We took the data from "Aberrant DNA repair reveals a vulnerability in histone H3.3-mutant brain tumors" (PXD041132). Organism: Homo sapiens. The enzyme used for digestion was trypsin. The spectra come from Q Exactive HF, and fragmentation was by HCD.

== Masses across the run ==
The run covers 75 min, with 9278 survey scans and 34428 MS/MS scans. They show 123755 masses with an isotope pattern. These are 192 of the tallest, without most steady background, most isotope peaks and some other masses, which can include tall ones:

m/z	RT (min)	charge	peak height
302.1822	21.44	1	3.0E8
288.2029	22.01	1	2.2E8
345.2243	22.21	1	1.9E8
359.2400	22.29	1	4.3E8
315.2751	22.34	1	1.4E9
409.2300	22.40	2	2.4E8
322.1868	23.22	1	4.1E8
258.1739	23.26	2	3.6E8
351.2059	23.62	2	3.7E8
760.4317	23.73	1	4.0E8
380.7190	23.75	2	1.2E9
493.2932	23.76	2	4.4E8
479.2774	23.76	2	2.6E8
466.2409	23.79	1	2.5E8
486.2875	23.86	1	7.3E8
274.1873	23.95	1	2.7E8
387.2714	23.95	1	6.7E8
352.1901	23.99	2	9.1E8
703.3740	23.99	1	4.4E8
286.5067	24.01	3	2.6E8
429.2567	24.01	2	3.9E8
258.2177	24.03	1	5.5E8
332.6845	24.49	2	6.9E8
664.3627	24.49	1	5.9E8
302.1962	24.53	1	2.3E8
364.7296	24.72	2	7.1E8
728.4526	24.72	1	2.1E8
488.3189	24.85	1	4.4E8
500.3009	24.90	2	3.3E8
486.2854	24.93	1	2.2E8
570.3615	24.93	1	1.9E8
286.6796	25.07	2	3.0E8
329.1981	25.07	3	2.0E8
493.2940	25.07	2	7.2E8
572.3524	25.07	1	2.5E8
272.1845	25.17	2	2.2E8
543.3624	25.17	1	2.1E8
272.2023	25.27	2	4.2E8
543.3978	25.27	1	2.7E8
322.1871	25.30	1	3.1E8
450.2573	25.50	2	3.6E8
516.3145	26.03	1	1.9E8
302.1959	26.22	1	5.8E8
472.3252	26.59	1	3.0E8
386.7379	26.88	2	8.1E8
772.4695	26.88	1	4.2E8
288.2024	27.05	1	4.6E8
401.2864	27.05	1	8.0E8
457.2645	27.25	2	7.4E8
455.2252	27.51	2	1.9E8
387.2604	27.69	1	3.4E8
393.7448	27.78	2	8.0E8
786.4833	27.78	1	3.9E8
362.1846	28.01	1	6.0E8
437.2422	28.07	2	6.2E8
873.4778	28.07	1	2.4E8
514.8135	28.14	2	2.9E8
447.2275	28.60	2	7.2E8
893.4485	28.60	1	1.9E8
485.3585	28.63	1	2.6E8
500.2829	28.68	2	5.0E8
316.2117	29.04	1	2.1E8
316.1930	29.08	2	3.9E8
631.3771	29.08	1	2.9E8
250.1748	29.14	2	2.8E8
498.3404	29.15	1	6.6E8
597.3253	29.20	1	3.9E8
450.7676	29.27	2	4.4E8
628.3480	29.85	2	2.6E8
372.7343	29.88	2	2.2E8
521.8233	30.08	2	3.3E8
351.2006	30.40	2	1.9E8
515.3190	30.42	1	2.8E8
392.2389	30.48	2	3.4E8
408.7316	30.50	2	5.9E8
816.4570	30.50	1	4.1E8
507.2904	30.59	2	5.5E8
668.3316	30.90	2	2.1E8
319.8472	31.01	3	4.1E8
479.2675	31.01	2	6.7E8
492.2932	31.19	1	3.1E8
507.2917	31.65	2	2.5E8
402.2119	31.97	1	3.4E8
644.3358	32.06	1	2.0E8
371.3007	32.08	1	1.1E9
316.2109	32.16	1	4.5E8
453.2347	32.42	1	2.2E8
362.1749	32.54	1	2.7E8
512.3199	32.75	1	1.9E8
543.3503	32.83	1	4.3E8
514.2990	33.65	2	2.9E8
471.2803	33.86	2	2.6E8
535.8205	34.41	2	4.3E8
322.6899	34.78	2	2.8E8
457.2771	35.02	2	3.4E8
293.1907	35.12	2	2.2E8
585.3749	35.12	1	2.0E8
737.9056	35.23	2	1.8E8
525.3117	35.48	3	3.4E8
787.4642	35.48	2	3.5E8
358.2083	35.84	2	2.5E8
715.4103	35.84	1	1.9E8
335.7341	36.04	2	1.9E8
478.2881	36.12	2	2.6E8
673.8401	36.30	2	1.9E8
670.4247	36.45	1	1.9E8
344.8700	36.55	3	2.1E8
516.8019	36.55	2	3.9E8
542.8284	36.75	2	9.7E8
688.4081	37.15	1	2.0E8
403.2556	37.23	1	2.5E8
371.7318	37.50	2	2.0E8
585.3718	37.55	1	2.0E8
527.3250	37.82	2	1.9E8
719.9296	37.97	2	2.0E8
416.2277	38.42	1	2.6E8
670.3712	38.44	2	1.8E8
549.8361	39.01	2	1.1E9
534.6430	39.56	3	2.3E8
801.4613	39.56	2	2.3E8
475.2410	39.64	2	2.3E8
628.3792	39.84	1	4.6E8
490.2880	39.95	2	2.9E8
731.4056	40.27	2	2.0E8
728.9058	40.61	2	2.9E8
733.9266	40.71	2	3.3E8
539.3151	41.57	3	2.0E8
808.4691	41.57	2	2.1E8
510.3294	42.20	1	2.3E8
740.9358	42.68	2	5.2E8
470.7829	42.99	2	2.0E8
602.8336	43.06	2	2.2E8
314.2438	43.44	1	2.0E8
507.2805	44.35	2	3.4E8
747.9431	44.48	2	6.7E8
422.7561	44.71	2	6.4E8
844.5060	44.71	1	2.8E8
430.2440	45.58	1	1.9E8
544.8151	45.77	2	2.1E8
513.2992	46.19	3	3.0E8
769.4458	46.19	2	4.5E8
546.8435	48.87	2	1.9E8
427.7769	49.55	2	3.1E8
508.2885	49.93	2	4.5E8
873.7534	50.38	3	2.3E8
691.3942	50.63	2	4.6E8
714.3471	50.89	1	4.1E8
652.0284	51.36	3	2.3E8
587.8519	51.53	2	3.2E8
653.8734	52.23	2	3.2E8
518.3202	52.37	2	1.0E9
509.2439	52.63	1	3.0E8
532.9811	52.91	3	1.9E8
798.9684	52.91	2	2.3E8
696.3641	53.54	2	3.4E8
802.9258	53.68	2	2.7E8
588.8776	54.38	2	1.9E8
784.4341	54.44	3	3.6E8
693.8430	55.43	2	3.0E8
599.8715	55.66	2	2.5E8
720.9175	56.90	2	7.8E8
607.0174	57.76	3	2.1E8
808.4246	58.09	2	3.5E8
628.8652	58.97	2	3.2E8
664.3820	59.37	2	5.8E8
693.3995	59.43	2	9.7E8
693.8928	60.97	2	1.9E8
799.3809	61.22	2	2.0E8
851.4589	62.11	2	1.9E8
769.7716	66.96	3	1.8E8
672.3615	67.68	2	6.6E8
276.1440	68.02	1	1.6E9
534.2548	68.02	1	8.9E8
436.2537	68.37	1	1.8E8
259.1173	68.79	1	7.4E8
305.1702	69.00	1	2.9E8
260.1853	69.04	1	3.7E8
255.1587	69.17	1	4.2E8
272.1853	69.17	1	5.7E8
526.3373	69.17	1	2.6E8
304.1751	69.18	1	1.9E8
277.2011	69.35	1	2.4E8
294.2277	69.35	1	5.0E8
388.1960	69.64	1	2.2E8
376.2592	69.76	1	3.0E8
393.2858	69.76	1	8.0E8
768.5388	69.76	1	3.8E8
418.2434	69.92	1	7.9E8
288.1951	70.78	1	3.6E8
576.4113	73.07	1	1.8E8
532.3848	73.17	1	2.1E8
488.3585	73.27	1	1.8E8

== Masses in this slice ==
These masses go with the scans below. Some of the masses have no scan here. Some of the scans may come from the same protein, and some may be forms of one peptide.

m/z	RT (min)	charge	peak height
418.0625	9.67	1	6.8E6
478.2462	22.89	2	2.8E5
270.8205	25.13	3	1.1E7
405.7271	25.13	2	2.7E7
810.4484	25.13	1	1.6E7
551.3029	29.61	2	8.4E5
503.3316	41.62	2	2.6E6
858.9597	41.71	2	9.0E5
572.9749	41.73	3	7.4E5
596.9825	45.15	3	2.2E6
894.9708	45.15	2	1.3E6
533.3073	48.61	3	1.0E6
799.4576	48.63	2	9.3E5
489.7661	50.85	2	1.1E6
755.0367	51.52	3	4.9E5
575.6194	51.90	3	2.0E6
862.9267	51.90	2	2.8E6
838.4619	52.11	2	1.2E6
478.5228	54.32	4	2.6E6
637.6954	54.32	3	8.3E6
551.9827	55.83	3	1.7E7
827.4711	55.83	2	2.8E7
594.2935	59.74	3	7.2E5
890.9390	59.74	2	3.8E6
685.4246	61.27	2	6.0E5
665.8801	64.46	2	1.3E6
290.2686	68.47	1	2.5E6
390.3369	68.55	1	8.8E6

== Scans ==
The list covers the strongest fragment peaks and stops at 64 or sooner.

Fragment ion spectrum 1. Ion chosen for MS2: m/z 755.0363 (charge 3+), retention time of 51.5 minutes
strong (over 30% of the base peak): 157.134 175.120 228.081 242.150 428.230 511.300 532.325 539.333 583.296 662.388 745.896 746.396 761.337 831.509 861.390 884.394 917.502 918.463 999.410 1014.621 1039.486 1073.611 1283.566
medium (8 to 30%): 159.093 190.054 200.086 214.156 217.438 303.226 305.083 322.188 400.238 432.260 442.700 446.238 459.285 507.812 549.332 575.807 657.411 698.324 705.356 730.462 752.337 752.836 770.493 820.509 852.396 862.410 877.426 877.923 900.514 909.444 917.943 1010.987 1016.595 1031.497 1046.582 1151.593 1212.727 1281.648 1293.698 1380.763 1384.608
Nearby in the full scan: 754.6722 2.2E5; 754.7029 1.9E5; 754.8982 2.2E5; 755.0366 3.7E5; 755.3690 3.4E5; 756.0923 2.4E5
Fragment annotation:
y1+ 175.120
y4+ 446.238
y5+ 583.296
y6+ 698.324
y8+ 884.394
y8++ 442.700
y9+ 999.410
y12+ 1283.566
y13+ 1384.608
y14++ 761.337
y16++ 861.390
y17++ 917.943
y18++ 1010.987
y19++ 1039.486
b2+ 242.150
b3+ 428.230
b10++ 575.807
y14-H2O++ 752.337
y14-NH3++ 752.836
y16-H2O++ 852.396
a1+ 157.134
a2+ 214.156
a3+ 400.238
Imm-W 159.093
Best candidate: K[Propionyl]GWLSLHTGNLDGEDHAAER at M+1
Reliability: 75%
Source protein: Small ribosomal subunit protein uS3m (MRPS24, Q96EL2), if the peptide is right

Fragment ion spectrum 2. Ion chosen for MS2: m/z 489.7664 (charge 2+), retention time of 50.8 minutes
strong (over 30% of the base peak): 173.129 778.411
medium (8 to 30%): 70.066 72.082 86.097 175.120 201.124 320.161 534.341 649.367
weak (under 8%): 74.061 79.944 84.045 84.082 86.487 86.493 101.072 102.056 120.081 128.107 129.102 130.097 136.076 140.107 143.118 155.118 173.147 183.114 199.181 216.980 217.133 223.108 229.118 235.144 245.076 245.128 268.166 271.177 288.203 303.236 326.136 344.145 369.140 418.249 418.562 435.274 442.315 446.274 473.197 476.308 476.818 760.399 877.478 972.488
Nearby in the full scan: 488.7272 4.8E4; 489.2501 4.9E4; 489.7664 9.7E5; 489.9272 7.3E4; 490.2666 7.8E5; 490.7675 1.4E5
Fragment annotation:
y1+ 175.120
y2+ 288.203
y3+ 435.274
y4+ 534.341
y5+ 649.367
y6+ 778.411
y7+ 877.478
b2+ 201.124
y2-NH3+ 271.177
y3-NH3+ 418.249
y6-H2O+ 760.399
b2-H2O+ 183.114
a1+ 74.061
a2+ 173.129
internal-VE 229.118
internal-ED 245.076
internal-VED-H2O 326.136
internal-VED 344.145
Imm-V 72.082
Imm-E-H2O 84.045
Imm-L/I 86.097
Imm-E 102.056
Imm-F 120.081
Best candidate: TVEDVFLR
Reliability: 99%
Source protein: Small ribosomal subunit protein uS3m (MRPS24, Q96EL2)

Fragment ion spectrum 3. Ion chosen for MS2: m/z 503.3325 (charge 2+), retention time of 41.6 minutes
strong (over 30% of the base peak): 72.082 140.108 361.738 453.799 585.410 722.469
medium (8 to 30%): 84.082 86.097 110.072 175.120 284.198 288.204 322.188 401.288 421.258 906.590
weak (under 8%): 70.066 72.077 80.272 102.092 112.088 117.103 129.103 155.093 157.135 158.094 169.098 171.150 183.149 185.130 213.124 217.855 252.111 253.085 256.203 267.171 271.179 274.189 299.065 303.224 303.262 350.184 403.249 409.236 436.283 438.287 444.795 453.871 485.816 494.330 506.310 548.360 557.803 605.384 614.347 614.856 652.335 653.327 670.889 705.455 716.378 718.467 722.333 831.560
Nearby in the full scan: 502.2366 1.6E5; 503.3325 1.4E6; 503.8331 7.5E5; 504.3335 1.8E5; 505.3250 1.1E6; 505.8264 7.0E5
Fragment annotation:
y1+ 175.120
y2+ 288.204
y3+ 401.288
y4+ 585.410
y5+ 722.469
y5++ 361.738
b2+ 185.130
b3+ 284.198
b4+ 421.258
b5+ 605.384
b6+ 718.467
b7+ 831.560
y1-NH3+ 158.094
y2-NH3+ 271.179
b4-H2O+ 403.249
a2+ 157.135
a3+ 256.203
parent-H2O++ 494.330
internal-HK[Propionyl] 322.188
internal-HK[Propionyl]LL 548.360
Imm-V 72.082
Imm-L/I 86.097
Imm-H 110.072
Imm-R-NH3 112.088
Best candidate: ALVHK[Propionyl]LLR
Reliability: 90%
Source protein: Complex I intermediate-associated protein 30, mitochondrial (NDUFAF1, Q9Y375)

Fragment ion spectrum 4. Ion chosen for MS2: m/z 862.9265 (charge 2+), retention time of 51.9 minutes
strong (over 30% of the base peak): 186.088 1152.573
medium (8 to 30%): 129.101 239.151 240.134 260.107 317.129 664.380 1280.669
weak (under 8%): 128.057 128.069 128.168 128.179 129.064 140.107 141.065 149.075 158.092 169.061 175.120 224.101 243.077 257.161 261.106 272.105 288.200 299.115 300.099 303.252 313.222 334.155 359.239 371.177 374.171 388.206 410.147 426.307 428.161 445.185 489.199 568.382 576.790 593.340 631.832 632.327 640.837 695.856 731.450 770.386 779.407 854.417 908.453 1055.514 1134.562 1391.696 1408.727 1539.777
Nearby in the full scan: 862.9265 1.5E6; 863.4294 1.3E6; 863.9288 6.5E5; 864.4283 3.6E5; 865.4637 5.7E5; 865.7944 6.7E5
Fragment annotation:
y1+ 175.120
y3+ 359.239
y5+ 593.340
y6+ 664.380
y7+ 779.407
y8+ 908.453
y9+ 1055.514
y10+ 1152.573
y10++ 576.790
y11+ 1280.669
y11++ 640.837
y12+ 1408.727
y13+ 1539.777
y13++ 770.386
b2+ 186.088
b3+ 317.129
b4+ 445.185
y10-H2O+ 1134.562
y11-H2O++ 631.832
y11-NH3++ 632.327
y12-NH3+ 1391.696
y12-H2O++ 695.856
b2-NH3+ 169.061
b3-H2O+ 299.115
b3-NH3+ 300.099
b4-NH3+ 428.161
a2+ 158.092
parent-NH3++ 854.417
internal-QK 257.161
internal-QM 260.107
internal-PFE 374.171
internal-PFED 489.199
Best candidate: GQMQKPFEDASFALR
Reliability: 99%
Source protein: Peptidyl-prolyl cis-trans isomerase NIMA-interacting 1 (PIN1, Q13526)

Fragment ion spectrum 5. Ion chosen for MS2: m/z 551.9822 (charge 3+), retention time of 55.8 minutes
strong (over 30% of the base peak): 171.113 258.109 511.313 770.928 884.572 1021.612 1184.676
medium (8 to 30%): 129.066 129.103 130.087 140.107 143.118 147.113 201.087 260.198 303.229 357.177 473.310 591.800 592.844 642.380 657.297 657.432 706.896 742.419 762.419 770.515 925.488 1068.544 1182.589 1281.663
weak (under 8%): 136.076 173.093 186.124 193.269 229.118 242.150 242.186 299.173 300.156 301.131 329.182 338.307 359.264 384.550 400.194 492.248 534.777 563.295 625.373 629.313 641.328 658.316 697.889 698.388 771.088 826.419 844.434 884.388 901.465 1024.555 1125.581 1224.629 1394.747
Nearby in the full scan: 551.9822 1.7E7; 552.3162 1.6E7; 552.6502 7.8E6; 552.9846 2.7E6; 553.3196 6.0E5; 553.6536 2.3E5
Fragment annotation:
y1+ 147.113
y2+ 260.198
y3+ 359.264
y4+ 473.310
y5+ 657.432
y6+ 770.515
y8+ 1021.612
y8++ 511.313
y9+ 1184.676
y9++ 592.844
y10++ 642.380
y11++ 706.896
y12++ 742.419
y13++ 770.928
b2+ 171.113
b3+ 242.150
b12+ 1394.747
y1-H2O+ 129.103
y1-NH3+ 130.087
y2-H2O+ 242.186
y11-H2O++ 697.889
y11-NH3++ 698.388
y13-NH3++ 762.419
a2+ 143.118
internal-GA 129.066
internal-AE-CO 173.093
internal-AE 201.087
internal-EV 229.118
internal-GAE 258.109
internal-K[Propionyl]N 299.173
internal-AEV 300.156
internal-YH 301.131
internal-GAEV 357.177
Imm-Y 136.076
Best candidate: IGAEVYHNLK[Propionyl]NVIK
Reliability: 90%
Source protein: Alpha-enolase (ENO1, P06733)

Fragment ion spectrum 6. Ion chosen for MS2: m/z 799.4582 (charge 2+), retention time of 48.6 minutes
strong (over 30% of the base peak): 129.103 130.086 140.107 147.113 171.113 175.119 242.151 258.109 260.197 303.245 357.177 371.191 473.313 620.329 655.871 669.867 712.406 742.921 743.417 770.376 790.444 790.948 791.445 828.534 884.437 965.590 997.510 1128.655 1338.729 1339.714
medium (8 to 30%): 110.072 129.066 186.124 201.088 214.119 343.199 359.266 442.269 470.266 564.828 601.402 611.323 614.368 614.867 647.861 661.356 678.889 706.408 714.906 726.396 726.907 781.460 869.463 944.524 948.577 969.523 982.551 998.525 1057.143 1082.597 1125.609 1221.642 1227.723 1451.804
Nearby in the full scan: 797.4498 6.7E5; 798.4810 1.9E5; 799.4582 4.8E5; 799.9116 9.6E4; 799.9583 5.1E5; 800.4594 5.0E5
Relative to scan 5, this peptide measures about 56.02 Da lighter. Recurring here: that scan's b2+, b3+, y1+, y2+, y3+ and y4+. Moved by the same mass, divided by the ion's charge: that scan's b12+ to 1338.729, y5+ to 601.402, y8+ to 965.590, y9+ to 1128.655, y9++ to 564.828.
Fragment annotation:
y1+ 147.113
y2+ 260.197
y3+ 359.266
y4+ 473.313
y5+ 601.402
y7+ 828.534
y8+ 965.590
y9+ 1128.655
y9++ 564.828
y10+ 1227.723
y10++ 614.368
y11++ 678.889
y13++ 742.921
b2+ 171.113
b3+ 242.151
b4+ 371.191
b5+ 470.266
b7+ 770.376
b8+ 884.437
b9+ 997.510
b10+ 1125.609
b11++ 620.329
b12+ 1338.729
b12++ 669.867
b13+ 1451.804
b13++ 726.396
y1-H2O+ 129.103
y1-NH3+ 130.086
y8-NH3+ 948.577
y11-NH3+ 1339.714
b11-H2O+ 1221.642
b11-H2O++ 611.323
b12-NH3++ 661.356
a4+ 343.199
a5+ 442.269
a9+ 969.523
parent-H2O++ 790.444
parent-NH3++ 790.948
internal-GA 129.066
internal-NV-CO 186.124
internal-AE 201.088
internal-NV 214.119
internal-GAE 258.109
internal-GAEV 357.177
Imm-H 110.072
y10++ M+1 614.867
y13++ M+1 743.417
parent-NH3++ M+1 791.445
Best candidate: IGAEVYHNLKNVIK
Reliability: 99%
Source protein: Alpha-enolase (ENO1, P06733)

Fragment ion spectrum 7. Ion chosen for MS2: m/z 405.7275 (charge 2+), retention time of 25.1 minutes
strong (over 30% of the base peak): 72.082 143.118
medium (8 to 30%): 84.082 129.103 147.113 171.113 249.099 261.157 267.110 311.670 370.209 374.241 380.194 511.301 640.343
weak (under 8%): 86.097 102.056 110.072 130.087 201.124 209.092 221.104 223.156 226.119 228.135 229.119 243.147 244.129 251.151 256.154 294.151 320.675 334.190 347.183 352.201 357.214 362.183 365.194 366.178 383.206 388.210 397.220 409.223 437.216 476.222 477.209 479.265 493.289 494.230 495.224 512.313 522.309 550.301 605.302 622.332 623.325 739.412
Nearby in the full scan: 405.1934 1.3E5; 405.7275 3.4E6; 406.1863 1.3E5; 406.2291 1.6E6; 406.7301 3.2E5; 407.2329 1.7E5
Fragment annotation:
y1+ 147.113
y2+ 261.157
y3+ 374.241
y4+ 511.301
y4++ 256.154
y5+ 640.343
y5++ 320.675
y6+ 739.412
y6++ 370.209
b2+ 171.113
b4+ 437.216
b5+ 550.301
y1-H2O+ 129.103
y1-NH3+ 130.087
y2-H2O+ 243.147
y2-NH3+ 244.129
y3-NH3+ 357.214
y4-H2O+ 493.289
y5-H2O+ 622.332
y5-H2O++ 311.670
a2+ 143.118
a4+ 409.223
a5+ 522.309
parent-NH3++ 397.220
internal-VE-CO 201.124
internal-HI-CO 223.156
internal-IN 228.135
internal-VE 229.119
internal-EH-H2O 249.099
internal-HI 251.151
internal-EH 267.110
internal-EHI-H2O 362.183
internal-HIN 365.194
internal-VEH 366.178
internal-EHI 380.194
internal-VEHI 479.265
Imm-V 72.082
Imm-K-NH3 84.082
Imm-L/I 86.097
Imm-E 102.056
Imm-H 110.072
Best candidate: AVEHINK
Reliability: 99%
Source protein: Alpha-enolase (ENO1, P06733)

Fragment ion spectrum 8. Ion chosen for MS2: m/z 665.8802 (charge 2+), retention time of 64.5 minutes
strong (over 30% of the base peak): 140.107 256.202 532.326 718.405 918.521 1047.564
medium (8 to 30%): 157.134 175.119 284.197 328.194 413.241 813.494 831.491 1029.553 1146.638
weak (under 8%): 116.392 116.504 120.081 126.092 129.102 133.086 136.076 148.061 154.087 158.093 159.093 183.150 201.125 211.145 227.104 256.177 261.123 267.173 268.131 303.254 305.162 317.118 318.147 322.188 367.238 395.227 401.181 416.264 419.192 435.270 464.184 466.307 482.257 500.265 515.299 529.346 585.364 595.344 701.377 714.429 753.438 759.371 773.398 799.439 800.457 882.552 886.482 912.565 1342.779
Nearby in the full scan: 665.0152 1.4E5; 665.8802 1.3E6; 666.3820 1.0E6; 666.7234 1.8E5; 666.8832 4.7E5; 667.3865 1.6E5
Fragment annotation:
y1+ 175.119
y2+ 322.188
y3+ 435.270
y4+ 532.326
y5+ 718.405
y6+ 831.491
y7+ 918.521
y8+ 1047.564
y9+ 1146.638
b2+ 284.197
b3+ 413.241
b6+ 799.439
y1-NH3+ 158.093
y2-NH3+ 305.162
y4-NH3+ 515.299
y5-NH3+ 701.377
y8-H2O+ 1029.553
b2-NH3+ 267.173
b3-H2O+ 395.227
b4-H2O+ 482.257
b5-H2O+ 595.344
a1+ 157.134
a2+ 256.202
internal-PI-CO 183.150
internal-SL 201.125
internal-PI 211.145
Imm-F 120.081
Imm-W 159.093
Best candidate: K[Propionyl]VESLWPIFR
Reliability: 75%
Not ruled out: [Propionyl]-KVESLWPIFR (prob. 10%)
Too few site-determining ions to place the modification firmly.
Source protein: Protein BUD31 homolog (BUD31, P41223)

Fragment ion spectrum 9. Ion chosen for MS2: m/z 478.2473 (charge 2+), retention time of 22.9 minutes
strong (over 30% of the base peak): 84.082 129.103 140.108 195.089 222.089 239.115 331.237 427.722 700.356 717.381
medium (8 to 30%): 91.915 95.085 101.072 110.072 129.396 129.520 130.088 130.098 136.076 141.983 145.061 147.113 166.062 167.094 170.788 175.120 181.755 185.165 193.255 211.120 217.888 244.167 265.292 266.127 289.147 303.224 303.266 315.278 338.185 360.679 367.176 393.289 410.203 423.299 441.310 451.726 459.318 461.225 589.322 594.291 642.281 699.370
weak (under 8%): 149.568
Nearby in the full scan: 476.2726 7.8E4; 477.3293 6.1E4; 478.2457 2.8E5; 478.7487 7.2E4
Fragment annotation:
y1+ 147.113
y2+ 331.237
y4+ 589.322
y5+ 717.381
y6++ 427.722
b2+ 239.115
b3+ 367.176
y1-H2O+ 129.103
y1-NH3+ 130.088
y5-H2O+ 699.370
y5-NH3+ 700.356
a2+ 211.120
Imm-K-NH3 84.082
Imm-Q 101.072
Imm-H 110.072
Best candidate: THQEEK[Propionyl]K
Reliability: 90%
Source protein: Septin-11 (SEPTIN11, Q9NVA2)

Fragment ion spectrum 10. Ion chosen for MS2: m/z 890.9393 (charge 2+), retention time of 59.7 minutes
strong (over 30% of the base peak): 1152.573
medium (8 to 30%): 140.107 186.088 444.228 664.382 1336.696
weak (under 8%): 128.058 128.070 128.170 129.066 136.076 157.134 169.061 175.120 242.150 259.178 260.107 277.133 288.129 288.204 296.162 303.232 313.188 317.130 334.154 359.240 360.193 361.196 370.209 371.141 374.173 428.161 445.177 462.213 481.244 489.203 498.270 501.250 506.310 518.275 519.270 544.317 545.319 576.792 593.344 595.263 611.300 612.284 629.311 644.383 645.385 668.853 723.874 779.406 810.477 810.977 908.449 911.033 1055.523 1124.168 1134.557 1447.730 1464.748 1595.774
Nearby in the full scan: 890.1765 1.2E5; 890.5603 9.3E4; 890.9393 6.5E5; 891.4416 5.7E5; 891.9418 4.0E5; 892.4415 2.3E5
Against scan 4, this peptide measures about 56.03 Da heavier. Recurring here: scan 4's y3+, y5+, y6+, y7+, y8+, y9+, y10+ and y10++. Shifted by that mass, divided by the ion's charge: scan 4's y11+ to 1336.696, y11++ to 668.853, y12+ to 1464.748.
Fragment annotation:
y1+ 175.120
y2+ 288.204
y3+ 359.240
y4+ 506.310
y5+ 593.344
y6+ 664.382
y7+ 779.406
y8+ 908.449
y9+ 1055.523
y10+ 1152.573
y10++ 576.792
y11+ 1336.696
y11++ 668.853
y12+ 1464.748
b2+ 186.088
b3+ 317.130
b5+ 629.311
y10-H2O+ 1134.557
y12-NH3+ 1447.730
y12-H2O++ 723.874
b2-NH3+ 169.061
b4-NH3+ 428.161
b5-H2O+ 611.300
b5-NH3+ 612.284
internal-QM 260.107
internal-QK[Propionyl] 313.188
internal-PFE 374.173
internal-MQK[Propionyl] 444.228
internal-PFED 489.203
Best candidate: GQMQK[Propionyl]PFEDASFALR
Reliability: 90%
Source protein: Peptidyl-prolyl cis-trans isomerase NIMA-interacting 1 (PIN1, Q13526)

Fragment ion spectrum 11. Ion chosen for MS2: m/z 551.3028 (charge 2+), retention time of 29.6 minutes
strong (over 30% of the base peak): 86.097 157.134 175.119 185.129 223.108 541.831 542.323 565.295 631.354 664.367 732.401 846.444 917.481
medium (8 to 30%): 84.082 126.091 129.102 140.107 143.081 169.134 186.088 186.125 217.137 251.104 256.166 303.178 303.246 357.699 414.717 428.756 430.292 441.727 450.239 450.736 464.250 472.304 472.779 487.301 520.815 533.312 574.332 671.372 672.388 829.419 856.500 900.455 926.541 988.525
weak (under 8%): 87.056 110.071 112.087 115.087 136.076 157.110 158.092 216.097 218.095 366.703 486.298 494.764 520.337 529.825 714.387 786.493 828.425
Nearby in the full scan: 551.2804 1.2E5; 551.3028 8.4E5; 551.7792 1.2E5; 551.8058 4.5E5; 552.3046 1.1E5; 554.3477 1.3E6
Fragment annotation:
y1+ 175.119
y2+ 303.178
y3+ 487.301
y4+ 574.332
y5+ 631.354
y6+ 732.401
y6++ 366.703
y7+ 846.444
y8+ 917.481
y9+ 988.525
y9++ 494.764
b2+ 185.129
b3+ 256.166
b9++ 464.250
y1-H2O+ 157.110
y1-NH3+ 158.092
y6-H2O+ 714.387
y6-H2O++ 357.699
y7-NH3+ 829.419
y7-H2O++ 414.717
y8-NH3+ 900.455
y8-H2O++ 450.239
y8-NH3++ 450.736
a2+ 157.134
internal-AA-CO 115.087
internal-AA 143.081
internal-AN 186.088
internal-NT 216.097
Imm-L/I 86.097
Imm-N 87.056
Imm-R-NH3 112.087
Best candidate: LAANTGSK[Propionyl]QR
Reliability: 85%
Source protein: Dimethyladenosine transferase 1, mitochondrial (TFB1M, Q8WVM0)

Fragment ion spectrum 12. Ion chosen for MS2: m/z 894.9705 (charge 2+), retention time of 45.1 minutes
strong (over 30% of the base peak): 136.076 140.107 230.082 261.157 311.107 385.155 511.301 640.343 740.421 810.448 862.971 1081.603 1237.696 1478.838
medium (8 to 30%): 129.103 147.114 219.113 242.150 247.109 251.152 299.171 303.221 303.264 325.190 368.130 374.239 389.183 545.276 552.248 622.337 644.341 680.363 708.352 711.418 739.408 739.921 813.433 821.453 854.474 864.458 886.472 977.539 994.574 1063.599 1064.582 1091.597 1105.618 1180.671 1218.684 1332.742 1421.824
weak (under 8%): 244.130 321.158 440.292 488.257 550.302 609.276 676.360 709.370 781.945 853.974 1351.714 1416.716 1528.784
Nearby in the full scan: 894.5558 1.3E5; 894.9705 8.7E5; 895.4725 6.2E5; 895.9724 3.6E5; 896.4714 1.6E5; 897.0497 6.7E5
Relative to scan 7, the neutral mass is about 978.49 Da heavier. Shared peaks include that scan's y1+, y2+, y3+, y4+, y5+ and y6+. Shifted by that mass: that scan's b5+ to 1528.784 (b13+ here).
Fragment annotation:
y1+ 147.114
y2+ 261.157
y3+ 374.239
y4+ 511.301
y5+ 640.343
y6+ 739.408
y7+ 810.448
y8+ 994.574
y9+ 1081.603
y10+ 1180.671
y11+ 1237.696
y12+ 1421.824
y12++ 711.418
y13+ 1478.838
y13++ 739.921
y14++ 813.433
b2+ 311.107
b3+ 368.130
b4+ 552.248
b5+ 609.276
b6+ 708.352
b13+ 1528.784
y1-H2O+ 129.103
y2-NH3+ 244.130
y5-H2O+ 622.337
y8-NH3+ 977.539
y9-H2O+ 1063.599
y9-NH3+ 1064.582
b2-CH4SO+ 247.109
b5-CH4SO+ 545.276
b6-CH4SO+ 644.341
b7-H2O++ 389.183
b12-CH4SO+ 1351.714
parent-CH4SO++ 862.971
internal-GK[Propionyl] 242.150
internal-HI 251.152
internal-GK[Propionyl]G 299.171
Imm-Y 136.076
y13++ M+1 740.421
Best candidate: YM[Oxidation]GK[Propionyl]GVSK[Propionyl]AVEHINK
Reliability: 90%
Source protein: Alpha-enolase (ENO1, P06733)

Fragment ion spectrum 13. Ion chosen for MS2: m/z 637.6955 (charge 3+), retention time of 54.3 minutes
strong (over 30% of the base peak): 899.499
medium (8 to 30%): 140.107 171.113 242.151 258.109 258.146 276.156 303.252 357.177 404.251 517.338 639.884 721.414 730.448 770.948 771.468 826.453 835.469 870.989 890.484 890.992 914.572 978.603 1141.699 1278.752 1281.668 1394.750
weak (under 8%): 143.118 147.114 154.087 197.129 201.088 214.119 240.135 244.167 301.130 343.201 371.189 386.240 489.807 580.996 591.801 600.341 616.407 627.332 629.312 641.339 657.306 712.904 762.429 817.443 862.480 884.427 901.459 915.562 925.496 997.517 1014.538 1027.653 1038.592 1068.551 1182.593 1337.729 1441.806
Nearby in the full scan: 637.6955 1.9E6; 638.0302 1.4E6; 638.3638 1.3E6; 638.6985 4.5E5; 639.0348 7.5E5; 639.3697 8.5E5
Against scan 5, the neutral mass is about 257.14 Da heavier. The peaks in common include that scan's b2+, b3+, b12+ and y1+. Moved by the same mass: that scan's y2+ to 517.338 (y4+ here), y3+ to 616.407 (y5+ here), y4+ to 730.448 (y6+ here), y5+ to 914.572 (y7+ here), y6+ to 1027.653 (y8+ here).
Fragment annotation:
y1+ 147.114
y2+ 276.156
y3+ 404.251
y4+ 517.338
y5+ 616.407
y6+ 730.448
y7+ 914.572
y8+ 1027.653
y9+ 1141.699
y10+ 1278.752
y10++ 639.884
y11+ 1441.806
y11++ 721.414
y12++ 770.948
y13++ 835.469
y14++ 870.989
y14+++ 580.996
y15++ 899.499
b2+ 171.113
b3+ 242.151
b4+ 371.189
b8+ 884.427
b9+ 997.517
b12+ 1394.750
y2-H2O+ 258.146
y3-H2O+ 386.240
y11-NH3++ 712.904
y12-NH3++ 762.429
y14-NH3++ 862.480
y15-H2O++ 890.484
y15-NH3++ 890.992
a2+ 143.118
a4+ 343.201
internal-AE 201.088
internal-NV 214.119
internal-GAE 258.109
internal-YH 301.130
internal-GAEV 357.177
Best candidate: IGAEVYHNLK[Propionyl]NVIKEK
Reliability: 90%
Source protein: Alpha-enolase (ENO1, P06733)

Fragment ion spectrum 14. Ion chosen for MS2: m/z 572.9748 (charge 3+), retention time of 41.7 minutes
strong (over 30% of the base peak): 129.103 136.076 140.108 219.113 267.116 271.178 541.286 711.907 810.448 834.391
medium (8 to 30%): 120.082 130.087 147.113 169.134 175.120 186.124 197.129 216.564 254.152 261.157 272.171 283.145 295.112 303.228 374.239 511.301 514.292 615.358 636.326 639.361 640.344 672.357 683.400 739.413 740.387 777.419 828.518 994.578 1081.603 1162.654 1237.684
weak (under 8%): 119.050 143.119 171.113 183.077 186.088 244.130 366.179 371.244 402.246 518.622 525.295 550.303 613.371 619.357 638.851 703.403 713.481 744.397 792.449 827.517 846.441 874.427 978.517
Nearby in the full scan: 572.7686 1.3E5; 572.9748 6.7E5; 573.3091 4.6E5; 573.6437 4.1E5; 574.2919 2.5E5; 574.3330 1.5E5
Compared with scan 12, this peptide measures about 72.02 Da lighter. Shared peaks include that scan's y3+, y4+, y5+, y6+, y7+, y8+, y9+ and y11+. Moved by the same mass, divided by the ion's charge: scan 12's b6+ to 636.326, y14++ to 777.419.
Fragment annotation:
y1+ 147.113
y2+ 261.157
y3+ 374.239
y4+ 511.301
y5+ 640.344
y6+ 739.413
y7+ 810.448
y8+ 994.578
y9+ 1081.603
y11+ 1237.684
y11++ 619.357
y12++ 683.400
y13++ 711.907
y14++ 777.419
y14+++ 518.622
b2+ 295.112
b6+ 636.326
b9+ 978.517
y1-H2O+ 129.103
y1-NH3+ 130.087
y2-NH3+ 244.130
y7-H2O+ 792.449
y10-H2O+ 1162.654
y13-NH3++ 703.403
a2+ 267.116
internal-AV-CO 143.119
internal-AV 171.113
internal-GK 186.124
internal-VEH 366.179
Imm-Y 136.076
Best candidate: YMGKGVSK[Propionyl]AVEHINK
Reliability: 90%
Source protein: Alpha-enolase (ENO1, P06733)

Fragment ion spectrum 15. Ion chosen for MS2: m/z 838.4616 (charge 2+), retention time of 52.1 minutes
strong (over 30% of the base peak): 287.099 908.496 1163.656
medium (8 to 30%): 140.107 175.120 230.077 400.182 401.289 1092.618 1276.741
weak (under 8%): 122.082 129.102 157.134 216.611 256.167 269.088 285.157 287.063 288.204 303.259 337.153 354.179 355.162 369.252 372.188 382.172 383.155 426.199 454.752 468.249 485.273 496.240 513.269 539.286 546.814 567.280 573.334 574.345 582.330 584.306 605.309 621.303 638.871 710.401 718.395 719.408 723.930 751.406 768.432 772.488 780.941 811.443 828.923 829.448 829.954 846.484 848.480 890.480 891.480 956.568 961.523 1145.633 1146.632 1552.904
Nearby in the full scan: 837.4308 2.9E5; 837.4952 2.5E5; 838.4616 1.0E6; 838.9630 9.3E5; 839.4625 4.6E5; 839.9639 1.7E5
Fragment annotation:
y1+ 175.120
y2+ 288.204
y3+ 401.289
y5+ 573.334
y6+ 710.401
y7+ 811.443
y8+ 908.496
y8++ 454.752
y9+ 1092.618
y9++ 546.814
y10+ 1163.656
y10++ 582.330
y11+ 1276.741
y11++ 638.871
y13++ 723.930
y14++ 780.941
b2+ 230.077
b3+ 287.099
b4+ 400.182
b5+ 513.269
b6+ 584.306
b7+ 768.432
b14++ 751.406
y8-H2O+ 890.480
y8-NH3+ 891.480
y10-H2O+ 1145.633
y10-NH3+ 1146.632
b3-H2O+ 269.088
b4-H2O+ 382.172
b4-NH3+ 383.155
b5-NH3+ 496.240
b6-NH3+ 567.280
a4+ 372.188
a5+ 485.273
parent-H2O++ 829.448
parent-NH3++ 829.954
internal-AK[Propionyl] 256.167
internal-NGL 285.157
internal-LAK[Propionyl] 369.252
internal-PTHGDI 621.303
Best candidate: DNGLLAK[Propionyl]PTHGDIIR
Reliability: 90%
Source protein: Ornithine aminotransferase, mitochondrial (OAT, P04181)

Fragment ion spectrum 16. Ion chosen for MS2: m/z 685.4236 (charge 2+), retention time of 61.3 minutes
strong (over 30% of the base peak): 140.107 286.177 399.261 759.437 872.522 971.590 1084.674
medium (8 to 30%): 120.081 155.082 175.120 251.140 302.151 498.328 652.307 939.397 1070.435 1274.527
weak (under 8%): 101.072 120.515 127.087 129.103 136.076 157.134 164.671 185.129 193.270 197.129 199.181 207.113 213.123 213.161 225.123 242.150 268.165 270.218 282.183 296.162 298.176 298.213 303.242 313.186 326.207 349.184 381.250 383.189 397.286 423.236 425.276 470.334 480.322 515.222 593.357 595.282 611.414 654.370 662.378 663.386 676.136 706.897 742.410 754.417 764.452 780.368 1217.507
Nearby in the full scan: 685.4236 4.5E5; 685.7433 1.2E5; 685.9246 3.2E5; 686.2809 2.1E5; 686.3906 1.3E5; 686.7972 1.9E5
Fragment annotation:
y1+ 175.120
y3+ 349.184
y6+ 662.378
y7+ 759.437
y8+ 872.522
y9+ 971.590
y10+ 1084.674
b2+ 286.177
b3+ 399.261
b4+ 498.328
b5+ 611.414
y7-NH3+ 742.410
b2-H2O+ 268.165
b3-H2O+ 381.250
b4-H2O+ 480.322
a4+ 470.334
internal-LV 213.161
internal-K[Propionyl]L-CO 270.218
internal-LPS 298.176
internal-K[Propionyl]L 298.213
Best candidate: TK[Propionyl]LVLPSLISSR
Reliability: 90%
Source protein: Methanethiol oxidase (SELENBP1, Q13228)

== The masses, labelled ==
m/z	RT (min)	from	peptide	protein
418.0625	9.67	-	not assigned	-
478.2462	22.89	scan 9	THQEEK[Propionyl]K	SEPTIN11
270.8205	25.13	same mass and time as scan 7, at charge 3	AVEHINK	ENO1
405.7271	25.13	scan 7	AVEHINK	ENO1
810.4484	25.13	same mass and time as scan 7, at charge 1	AVEHINK	ENO1
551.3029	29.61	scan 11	LAANTGSK[Propionyl]QR	TFB1M
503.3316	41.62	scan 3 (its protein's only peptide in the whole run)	ALVHK[Propionyl]LLR	NDUFAF1 (rests on one peptide)
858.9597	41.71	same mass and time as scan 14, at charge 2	YMGKGVSK[Propionyl]AVEHINK	ENO1
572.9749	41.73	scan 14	YMGKGVSK[Propionyl]AVEHINK	ENO1
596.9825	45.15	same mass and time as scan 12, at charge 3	YM[Oxidation]GK[Propionyl]GVSK[Propionyl]AVEHINK	ENO1
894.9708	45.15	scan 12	YM[Oxidation]GK[Propionyl]GVSK[Propionyl]AVEHINK	ENO1
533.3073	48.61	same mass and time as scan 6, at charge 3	IGAEVYHNLKNVIK	ENO1
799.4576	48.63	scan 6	IGAEVYHNLKNVIK	ENO1
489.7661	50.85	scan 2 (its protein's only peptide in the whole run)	TVEDVFLR	MRPS24 (rests on one peptide)
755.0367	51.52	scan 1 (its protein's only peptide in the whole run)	K[Propionyl]GWLSLHTGNLDGEDHAAER at M+1 (uncertain)	MRPS24, if the peptide is right (rests on one peptide)
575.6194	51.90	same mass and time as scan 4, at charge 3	GQMQKPFEDASFALR	PIN1
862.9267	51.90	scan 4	GQMQKPFEDASFALR	PIN1
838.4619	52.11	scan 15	DNGLLAK[Propionyl]PTHGDIIR	OAT
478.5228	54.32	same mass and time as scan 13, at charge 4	IGAEVYHNLK[Propionyl]NVIKEK	ENO1
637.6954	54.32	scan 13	IGAEVYHNLK[Propionyl]NVIKEK	ENO1
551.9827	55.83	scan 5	IGAEVYHNLK[Propionyl]NVIK	ENO1
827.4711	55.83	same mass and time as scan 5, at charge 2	IGAEVYHNLK[Propionyl]NVIK	ENO1
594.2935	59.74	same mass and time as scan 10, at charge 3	GQMQK[Propionyl]PFEDASFALR	PIN1
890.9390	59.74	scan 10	GQMQK[Propionyl]PFEDASFALR	PIN1
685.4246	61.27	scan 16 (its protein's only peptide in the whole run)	TK[Propionyl]LVLPSLISSR	SELENBP1 (rests on one peptide)
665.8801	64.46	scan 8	K[Propionyl]VESLWPIFR (site uncertain)	BUD31
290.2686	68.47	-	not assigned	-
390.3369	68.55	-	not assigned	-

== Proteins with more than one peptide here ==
- Scans 5, 6, 7, 12, 13 and 14: 4 peptides of Alpha-enolase (ENO1, P06733). These scans cover residues 57-71 and 184-199 of its 434 residues.